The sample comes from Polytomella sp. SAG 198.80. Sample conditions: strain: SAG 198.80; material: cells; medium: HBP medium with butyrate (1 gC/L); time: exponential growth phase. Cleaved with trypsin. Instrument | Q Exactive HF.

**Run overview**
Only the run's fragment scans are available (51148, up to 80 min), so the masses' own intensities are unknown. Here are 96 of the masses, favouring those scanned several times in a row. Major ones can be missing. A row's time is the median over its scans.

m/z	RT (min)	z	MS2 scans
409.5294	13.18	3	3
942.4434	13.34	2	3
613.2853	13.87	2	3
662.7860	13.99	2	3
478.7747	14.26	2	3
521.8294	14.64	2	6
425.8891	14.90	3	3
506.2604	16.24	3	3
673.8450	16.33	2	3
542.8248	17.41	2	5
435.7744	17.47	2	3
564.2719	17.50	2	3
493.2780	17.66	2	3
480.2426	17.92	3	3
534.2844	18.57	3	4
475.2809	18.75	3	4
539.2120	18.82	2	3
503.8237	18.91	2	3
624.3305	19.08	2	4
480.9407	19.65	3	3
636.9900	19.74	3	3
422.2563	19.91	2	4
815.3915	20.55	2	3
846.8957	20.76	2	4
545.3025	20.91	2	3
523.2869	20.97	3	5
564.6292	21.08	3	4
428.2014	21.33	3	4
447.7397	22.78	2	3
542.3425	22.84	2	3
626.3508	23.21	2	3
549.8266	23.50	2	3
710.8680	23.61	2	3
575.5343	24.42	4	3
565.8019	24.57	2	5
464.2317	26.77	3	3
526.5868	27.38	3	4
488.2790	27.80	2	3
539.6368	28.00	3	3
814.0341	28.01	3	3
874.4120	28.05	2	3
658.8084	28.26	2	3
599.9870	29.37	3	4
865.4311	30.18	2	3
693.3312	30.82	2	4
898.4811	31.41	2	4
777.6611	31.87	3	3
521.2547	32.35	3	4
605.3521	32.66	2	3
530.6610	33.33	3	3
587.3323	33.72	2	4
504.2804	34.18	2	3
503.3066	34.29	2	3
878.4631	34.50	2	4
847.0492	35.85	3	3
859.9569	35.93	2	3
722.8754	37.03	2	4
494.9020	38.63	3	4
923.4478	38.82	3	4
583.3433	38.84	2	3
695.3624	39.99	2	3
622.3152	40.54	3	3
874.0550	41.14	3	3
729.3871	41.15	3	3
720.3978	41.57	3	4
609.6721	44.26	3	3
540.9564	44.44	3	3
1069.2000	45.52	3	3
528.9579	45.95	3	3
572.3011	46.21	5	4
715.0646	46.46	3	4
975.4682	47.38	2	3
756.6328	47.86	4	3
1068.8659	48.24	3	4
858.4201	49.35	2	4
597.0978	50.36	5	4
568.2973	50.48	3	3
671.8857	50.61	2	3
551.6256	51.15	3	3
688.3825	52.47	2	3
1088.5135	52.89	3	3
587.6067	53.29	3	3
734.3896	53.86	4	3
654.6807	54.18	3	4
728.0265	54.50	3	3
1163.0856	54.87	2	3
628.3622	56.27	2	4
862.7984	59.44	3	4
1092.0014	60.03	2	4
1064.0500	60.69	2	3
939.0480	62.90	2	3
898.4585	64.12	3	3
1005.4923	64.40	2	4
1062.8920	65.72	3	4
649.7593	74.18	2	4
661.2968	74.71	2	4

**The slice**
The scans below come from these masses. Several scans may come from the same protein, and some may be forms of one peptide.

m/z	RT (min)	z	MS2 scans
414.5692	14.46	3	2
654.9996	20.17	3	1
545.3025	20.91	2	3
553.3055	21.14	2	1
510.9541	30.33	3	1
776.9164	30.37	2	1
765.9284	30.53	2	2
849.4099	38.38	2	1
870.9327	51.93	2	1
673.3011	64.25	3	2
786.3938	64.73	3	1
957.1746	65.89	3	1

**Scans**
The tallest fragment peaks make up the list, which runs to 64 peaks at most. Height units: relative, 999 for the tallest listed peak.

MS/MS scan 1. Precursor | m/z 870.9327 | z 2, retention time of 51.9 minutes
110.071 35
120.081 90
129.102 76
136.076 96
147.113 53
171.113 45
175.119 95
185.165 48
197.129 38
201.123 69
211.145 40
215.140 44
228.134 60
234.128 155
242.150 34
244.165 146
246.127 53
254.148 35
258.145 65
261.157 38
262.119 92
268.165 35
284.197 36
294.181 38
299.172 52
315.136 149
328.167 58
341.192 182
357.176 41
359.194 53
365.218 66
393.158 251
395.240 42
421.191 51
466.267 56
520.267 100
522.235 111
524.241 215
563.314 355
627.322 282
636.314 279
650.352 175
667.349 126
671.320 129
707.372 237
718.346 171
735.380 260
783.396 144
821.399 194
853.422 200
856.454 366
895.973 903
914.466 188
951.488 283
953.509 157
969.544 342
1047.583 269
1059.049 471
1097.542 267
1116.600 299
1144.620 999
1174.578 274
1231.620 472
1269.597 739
Fragment ions: 147.113 y(1) +K; 365.218 y(3) +FA; 466.267 y(4) +T; 563.314 y(5) +P; 650.352 y(6) +S; 707.372 y(7) +G; 1097.542 y(10) +FGW; 1269.597 y(12) +GD; 258.145 b(3) +SGL; 359.194 b(4) +T; 129.102 y(1)-H2O; 201.123 y(2)-NH3; 120.081 F immonium
Best candidate: SGLTLGDFGWGSPTFAK - 99%

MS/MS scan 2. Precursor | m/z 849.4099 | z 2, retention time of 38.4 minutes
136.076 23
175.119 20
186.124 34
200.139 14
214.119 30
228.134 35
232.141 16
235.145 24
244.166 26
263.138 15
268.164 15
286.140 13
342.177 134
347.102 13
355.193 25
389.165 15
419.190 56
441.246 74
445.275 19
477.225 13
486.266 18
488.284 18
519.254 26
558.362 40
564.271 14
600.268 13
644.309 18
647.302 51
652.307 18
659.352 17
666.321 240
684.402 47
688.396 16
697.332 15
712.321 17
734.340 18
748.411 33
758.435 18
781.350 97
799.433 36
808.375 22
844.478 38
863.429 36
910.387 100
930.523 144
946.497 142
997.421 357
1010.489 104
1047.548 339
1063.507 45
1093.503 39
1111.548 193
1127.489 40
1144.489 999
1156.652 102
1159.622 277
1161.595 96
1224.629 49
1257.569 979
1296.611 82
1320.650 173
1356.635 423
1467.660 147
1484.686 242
Fragment ions: 175.119 y(1) +R; 232.141 y(2) +G; 519.254 y(5) +GTE; 666.321 y(6) +F; 781.350 y(7) +D; 910.387 y(8) +E; 997.421 y(9) +S; 1144.489 y(10) +F; 1257.569 y(11) +I; 1356.635 y(12) +V; 1484.686 y(13) +Q; 214.119 b(2) +NV; 342.177 b(3) +Q; 441.246 b(4) +V; 1467.660 y(13)-NH3; 734.340 y(13)-NH3++; 186.124 a(2); 200.139 internal VQ-CO; 228.134 internal VQ; 488.284 internal QVIF
Best candidate: NVQVIFSEDFGTEGR - 99%

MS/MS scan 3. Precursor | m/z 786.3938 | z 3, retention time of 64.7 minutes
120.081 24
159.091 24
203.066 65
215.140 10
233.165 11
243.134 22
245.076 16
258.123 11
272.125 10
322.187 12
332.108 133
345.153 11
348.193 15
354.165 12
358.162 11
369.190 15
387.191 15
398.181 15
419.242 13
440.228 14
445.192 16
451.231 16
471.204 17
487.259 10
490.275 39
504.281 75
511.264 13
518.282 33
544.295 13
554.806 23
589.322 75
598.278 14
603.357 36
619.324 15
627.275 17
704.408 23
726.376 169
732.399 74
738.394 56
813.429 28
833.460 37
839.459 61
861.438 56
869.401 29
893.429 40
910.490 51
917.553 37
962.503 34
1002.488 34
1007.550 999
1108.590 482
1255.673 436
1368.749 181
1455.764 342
Fragment ions: 518.282 y(4); 589.322 y(5) +A; 726.376 y(6) +H; 839.459 y(7) +L; 910.490 y(8) +A; 1007.550 y(9) +P; 504.281 y(9)++; 1108.590 y(10) +T; 554.806 y(10)++; 1255.673 y(11) +F; 1368.749 y(12) +L; 1455.764 y(13) +S; 203.066 b(2) +SD; 332.108 b(3) +E; 445.192 b(4) +L; 387.191 y(3)-H2O; 619.324 y(11)-H2O++; 215.140 internal EL-CO; 243.134 internal EL; 245.076 internal DE; 258.123 internal AW; 272.125 internal EAA; 322.187 internal ALH; 345.153 internal AWS; 348.193 internal SLF; 358.162 internal DEL; 419.242 internal PALH; 451.231 internal HALE; 490.275 internal PALHA; 603.357 internal PALHAL; 120.081 F immonium; 159.091 W immonium
Best candidate: SDELEAAWSLFTPALHALEEK - 99%

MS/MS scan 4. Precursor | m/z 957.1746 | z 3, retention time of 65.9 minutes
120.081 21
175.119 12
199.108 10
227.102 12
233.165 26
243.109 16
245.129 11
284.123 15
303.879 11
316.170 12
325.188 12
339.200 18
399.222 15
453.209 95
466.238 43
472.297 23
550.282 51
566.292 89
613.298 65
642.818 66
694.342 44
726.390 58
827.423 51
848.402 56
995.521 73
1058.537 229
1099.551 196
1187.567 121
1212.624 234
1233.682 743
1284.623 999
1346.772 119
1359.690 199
Fragment ions: 175.119 y(1) +R; 466.238 y(4) +GYA; 613.298 y(5) +F; 726.390 y(6) +I; 1058.537 y(9) +GFQ; 1187.567 y(10) +E; 1284.623 y(11) +P; 642.818 y(11)++; 1359.690 b(12); 1212.624 y(21)-NH3++; 233.165 a(2); 199.108 internal PE-CO; 227.102 internal PE; 245.129 internal FP; 284.123 internal PEG; 120.081 F immonium
Best candidate: IFPALFALHYEGLLPEGFQIFGYAR - 90%

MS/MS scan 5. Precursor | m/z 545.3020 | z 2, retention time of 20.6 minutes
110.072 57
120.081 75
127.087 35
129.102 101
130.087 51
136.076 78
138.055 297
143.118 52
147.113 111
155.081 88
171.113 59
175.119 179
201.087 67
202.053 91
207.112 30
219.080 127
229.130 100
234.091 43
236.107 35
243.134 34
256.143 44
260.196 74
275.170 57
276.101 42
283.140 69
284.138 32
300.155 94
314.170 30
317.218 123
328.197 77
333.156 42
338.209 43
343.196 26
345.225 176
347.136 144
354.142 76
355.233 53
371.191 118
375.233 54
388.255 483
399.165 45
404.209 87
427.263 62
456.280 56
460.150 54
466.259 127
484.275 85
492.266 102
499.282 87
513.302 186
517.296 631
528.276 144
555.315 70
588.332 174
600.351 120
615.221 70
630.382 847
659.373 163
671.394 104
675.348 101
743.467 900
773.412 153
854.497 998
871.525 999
Fragment ions: 147.113 y(1) +K; 260.196 y(2) +L; 317.218 y(3) +G; 388.255 y(4) +A; 517.296 y(5) +E; 630.382 y(6) +L; 743.467 y(7) +L; 871.525 y(8) +Q; 219.080 b(2) +AM[Oxidation]; 347.136 b(3) +Q; 129.102 y(1)-H2O; 130.087 y(1)-NH3; 854.497 y(8)-NH3; 427.263 y(8)-H2O++; 155.081 b(2)-CH4SO; 283.140 b(3)-CH4SO; 513.302 prec-CH4SO++; 143.118 internal GL-CO; 171.113 internal GL; 201.087 internal EA; 243.134 internal LE; 276.101 internal M[Oxidation]Q; 314.170 internal LEA; 355.233 internal QLL; 371.191 internal LEAG; 484.275 internal QLLE
Best candidate: AM[Oxidation]QLLEAGLK - 99%

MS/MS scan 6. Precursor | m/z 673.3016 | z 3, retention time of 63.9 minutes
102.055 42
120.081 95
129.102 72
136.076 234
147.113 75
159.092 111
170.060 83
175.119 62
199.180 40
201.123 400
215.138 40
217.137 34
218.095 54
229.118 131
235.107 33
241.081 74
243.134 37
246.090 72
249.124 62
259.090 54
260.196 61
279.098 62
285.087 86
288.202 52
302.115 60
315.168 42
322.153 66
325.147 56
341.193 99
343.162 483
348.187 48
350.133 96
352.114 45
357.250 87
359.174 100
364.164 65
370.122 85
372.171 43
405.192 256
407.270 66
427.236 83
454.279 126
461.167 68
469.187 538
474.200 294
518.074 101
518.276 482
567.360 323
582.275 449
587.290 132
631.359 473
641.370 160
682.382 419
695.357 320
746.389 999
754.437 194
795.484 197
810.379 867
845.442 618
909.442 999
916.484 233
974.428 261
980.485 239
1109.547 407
Fragment ions: -
Best candidate: no confident match

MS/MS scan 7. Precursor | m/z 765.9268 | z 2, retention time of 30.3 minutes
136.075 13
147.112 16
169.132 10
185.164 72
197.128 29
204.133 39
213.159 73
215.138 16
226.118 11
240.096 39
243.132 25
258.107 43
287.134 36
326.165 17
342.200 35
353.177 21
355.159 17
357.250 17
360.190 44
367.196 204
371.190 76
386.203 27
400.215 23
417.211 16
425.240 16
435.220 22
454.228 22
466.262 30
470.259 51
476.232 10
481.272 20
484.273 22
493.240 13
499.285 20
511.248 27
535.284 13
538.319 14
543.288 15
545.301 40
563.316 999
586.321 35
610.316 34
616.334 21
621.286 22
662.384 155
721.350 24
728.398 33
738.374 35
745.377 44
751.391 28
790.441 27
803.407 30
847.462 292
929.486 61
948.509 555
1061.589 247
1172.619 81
Fragment ions: 147.112 y(1) +K; 204.133 y(2) +G; 367.196 y(3) +Y; 466.262 y(4) +V; 563.316 y(5) +P; 662.384 y(6) +V; 790.441 y(7) +Q; 847.462 y(8) +G; 948.509 y(9) +T; 1061.589 y(10) +L; 213.159 b(2) +VL; 342.200 b(3) +E; 470.259 b(4) +Q; 1172.619 y(11)-NH3; 586.321 y(11)-H2O++; 185.164 a(2); 169.132 internal VP-CO; 197.128 internal VP; 215.138 internal LT; 240.096 internal EQ-H2O; 243.132 internal LE; 258.107 internal EQ; 287.134 internal TGQ; 353.177 internal LEQ-H2O; 360.190 internal PVY; 371.190 internal LEQ; 386.203 internal TGQV; 400.215 internal QLTG; 417.211 internal PVYG; 484.273 internal LEQL; 136.075 Y immonium
Best candidate: VLEQLTGQVPVYGK - 99%

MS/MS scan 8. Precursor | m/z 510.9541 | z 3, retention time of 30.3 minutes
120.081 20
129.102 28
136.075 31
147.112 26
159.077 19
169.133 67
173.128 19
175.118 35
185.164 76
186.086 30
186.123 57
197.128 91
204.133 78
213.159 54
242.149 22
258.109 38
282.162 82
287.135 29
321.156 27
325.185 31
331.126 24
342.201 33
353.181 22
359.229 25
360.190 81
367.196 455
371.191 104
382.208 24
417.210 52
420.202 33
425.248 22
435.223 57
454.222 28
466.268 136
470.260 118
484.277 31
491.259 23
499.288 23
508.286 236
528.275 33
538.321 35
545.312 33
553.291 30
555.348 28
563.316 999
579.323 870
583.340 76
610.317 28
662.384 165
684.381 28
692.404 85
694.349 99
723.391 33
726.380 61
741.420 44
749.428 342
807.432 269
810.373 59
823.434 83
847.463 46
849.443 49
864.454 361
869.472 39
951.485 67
Same neutral mass as scan 7, at another charge and at about the same time. The peaks in common include that scan's b(4), y(1), y(2), y(3), y(4), y(5), y(6) and y(8).
Fragment ions: 147.112 y(1) +K; 204.133 y(2) +G; 367.196 y(3) +Y; 466.268 y(4) +V; 563.316 y(5) +P; 282.162 y(5)++; 662.384 y(6) +V; 847.463 y(8) +GQ; 213.159 b(2) +VL; 342.201 b(3) +E; 470.260 b(4) +Q; 583.340 b(5) +L; 869.472 b(8) +TGQ; 129.102 y(1)-H2O; 186.123 y(2)-H2O; 185.164 a(2); 555.348 a(5); 287.135 internal TGQ; 325.185 internal QVP; 353.181 internal LEQ-H2O; 360.190 internal PVY; 371.191 internal LEQ; 382.208 internal GQVP; 417.210 internal PVYG; 484.277 internal LEQL; 136.075 Y immonium
Best candidate: VLEQLTGQVPVYGK - 99%

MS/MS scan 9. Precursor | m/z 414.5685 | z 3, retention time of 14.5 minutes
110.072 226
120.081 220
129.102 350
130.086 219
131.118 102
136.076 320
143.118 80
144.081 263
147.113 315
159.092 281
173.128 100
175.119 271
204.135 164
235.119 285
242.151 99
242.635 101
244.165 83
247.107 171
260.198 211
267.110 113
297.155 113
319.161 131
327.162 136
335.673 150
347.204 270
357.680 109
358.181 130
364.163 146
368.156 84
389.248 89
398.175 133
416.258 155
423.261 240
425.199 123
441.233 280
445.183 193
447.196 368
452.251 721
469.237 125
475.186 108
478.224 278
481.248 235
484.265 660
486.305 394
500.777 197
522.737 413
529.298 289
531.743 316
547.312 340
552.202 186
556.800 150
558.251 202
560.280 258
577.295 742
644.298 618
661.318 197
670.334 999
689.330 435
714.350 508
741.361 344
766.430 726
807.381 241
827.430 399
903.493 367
Fragment ions: 147.113 y(1) +K; 260.198 y(2) +L; 423.261 y(3) +Y; 766.430 y(6) +ETI; 903.493 y(7) +H; 452.251 y(7)++; 500.777 y(8)++ +P; 242.151 b(2) +IQ; 129.102 y(1)-H2O; 130.086 y(1)-NH3; 689.330 b(6)-NH3; 364.163 internal PHE; 368.156 internal HET; 741.361 internal PHETIY; 110.072 H immonium; 136.076 Y immonium
Best candidate: IQPHETIYLK - 99%

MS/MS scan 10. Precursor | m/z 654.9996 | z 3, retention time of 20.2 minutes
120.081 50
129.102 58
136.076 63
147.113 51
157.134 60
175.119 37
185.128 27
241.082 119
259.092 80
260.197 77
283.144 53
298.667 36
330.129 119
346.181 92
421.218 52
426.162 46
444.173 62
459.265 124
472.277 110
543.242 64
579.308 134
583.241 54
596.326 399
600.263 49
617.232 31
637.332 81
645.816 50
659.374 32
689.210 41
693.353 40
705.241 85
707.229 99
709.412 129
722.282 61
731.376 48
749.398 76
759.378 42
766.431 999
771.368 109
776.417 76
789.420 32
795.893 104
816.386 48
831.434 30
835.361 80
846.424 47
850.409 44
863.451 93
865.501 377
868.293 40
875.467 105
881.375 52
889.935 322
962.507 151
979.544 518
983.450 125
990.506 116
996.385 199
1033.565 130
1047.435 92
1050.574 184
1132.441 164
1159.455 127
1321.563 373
Fragment ions: 147.113 y(1) +K; 260.197 y(2) +L; 659.374 y(6); 637.332 y(11)++; 795.893 y(14)++ +AMD; 889.935 y(16)++ +ST; 185.128 b(2) +AL; 846.424 b(8); 129.102 y(1)-H2O; 157.134 a(2)
Best candidate: ALSTAMDRVETESNPTLK - 90%

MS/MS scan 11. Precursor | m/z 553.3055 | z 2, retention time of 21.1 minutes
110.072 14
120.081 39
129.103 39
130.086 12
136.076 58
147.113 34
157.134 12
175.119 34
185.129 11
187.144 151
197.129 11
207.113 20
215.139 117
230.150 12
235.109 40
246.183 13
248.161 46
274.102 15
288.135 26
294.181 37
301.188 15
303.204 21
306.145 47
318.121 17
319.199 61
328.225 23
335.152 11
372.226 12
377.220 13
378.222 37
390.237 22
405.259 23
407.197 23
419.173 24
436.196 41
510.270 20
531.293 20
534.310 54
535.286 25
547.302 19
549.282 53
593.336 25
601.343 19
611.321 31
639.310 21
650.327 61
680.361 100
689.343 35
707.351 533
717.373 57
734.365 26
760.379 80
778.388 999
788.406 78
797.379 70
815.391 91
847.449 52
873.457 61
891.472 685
Fragment ions: 175.119 y(1) +R; 335.152 y(2) +C[Carbamidomethyl]; 436.196 y(3) +T; 549.282 y(4) +L; 650.327 y(5) +T; 707.351 y(6) +G; 778.388 y(7) +A; 891.472 y(8) +I; 215.139 b(2) +TL; 328.225 b(3) +I; 318.121 y(2)-NH3; 419.173 y(3)-NH3; 689.343 y(6)-H2O; 760.379 y(7)-H2O; 873.457 y(8)-H2O; 197.129 b(2)-H2O; 187.144 a(2); 157.134 internal IA-CO; 185.129 internal IA
Best candidate: TLIAGTLTC[Carbamidomethyl]R - 99%

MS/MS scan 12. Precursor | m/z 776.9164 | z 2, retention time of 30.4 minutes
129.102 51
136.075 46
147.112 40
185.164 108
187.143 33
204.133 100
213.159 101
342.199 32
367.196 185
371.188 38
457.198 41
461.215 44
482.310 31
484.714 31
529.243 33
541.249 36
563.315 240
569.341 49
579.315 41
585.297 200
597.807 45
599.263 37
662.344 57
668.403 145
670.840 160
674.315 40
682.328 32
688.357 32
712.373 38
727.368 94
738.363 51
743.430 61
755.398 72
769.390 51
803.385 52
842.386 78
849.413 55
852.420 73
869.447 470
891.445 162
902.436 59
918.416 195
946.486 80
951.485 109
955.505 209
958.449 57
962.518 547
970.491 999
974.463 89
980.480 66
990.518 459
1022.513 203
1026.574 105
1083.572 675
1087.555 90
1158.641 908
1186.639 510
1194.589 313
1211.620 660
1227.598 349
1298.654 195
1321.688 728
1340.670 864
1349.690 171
Fragment ions: -
Best candidate: no confident match

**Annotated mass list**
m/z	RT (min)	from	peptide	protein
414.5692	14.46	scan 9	IQPHETIYLK	Glucose-6-phosphate 1-dehydrogenase (A0A7S0UPM6)
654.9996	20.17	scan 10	ALSTAMDRVETESNPTLK	Glucose-6-phosphate 1-dehydrogenase (A0A7S0UPM6)
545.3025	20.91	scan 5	AM[Oxidation]QLLEAGLK	50S ribosomal protein L5, chloroplastic (A0A7S0V900)
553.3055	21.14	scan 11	TLIAGTLTC[Carbamidomethyl]R	Glucose-6-phosphate 1-dehydrogenase (A0A7S0UPM6)
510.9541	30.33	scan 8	VLEQLTGQVPVYGK	50S ribosomal protein L5, chloroplastic (A0A7S0V900)
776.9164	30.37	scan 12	unknown	-
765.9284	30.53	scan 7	VLEQLTGQVPVYGK	50S ribosomal protein L5, chloroplastic (A0A7S0V900)
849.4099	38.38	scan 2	NVQVIFSEDFGTEGR	Glucose-6-phosphate 1-dehydrogenase (A0A7S0UPM6)
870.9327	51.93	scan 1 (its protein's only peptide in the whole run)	SGLTLGDFGWGSPTFAK	Nucleotide-diphospho-sugar transferase domain-containing protein (A0A7S0V3L4) (rests on one peptide)
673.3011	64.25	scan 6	unknown	-
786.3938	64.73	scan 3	SDELEAAWSLFTPALHALEEK	Glucose-6-phosphate 1-dehydrogenase (A0A7S0UPM6)
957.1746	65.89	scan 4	IFPALFALHYEGLLPEGFQIFGYAR	Glucose-6-phosphate 1-dehydrogenase (A0A7S0UPM6)

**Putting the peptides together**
- Scans 2, 3, 4, 9, 10 and 11: 6 peptides of Glucose-6-phosphate 1-dehydrogenase (PPAR00522_LOCUS2316, A0A7S0UPM6, Polytomella parva). These scans cover residues 113-137, 147-156, 189-206, 306-320, 473-482 and 532-552 of its 591 residues.
- Scans 5, 7 and 8: 2 peptides of 50S ribosomal protein L5, chloroplastic (PPAR00522_LOCUS14896, A0A7S0V900, Polytomella parva). These scans cover residues 35-48 and 75-84 of its 177 residues.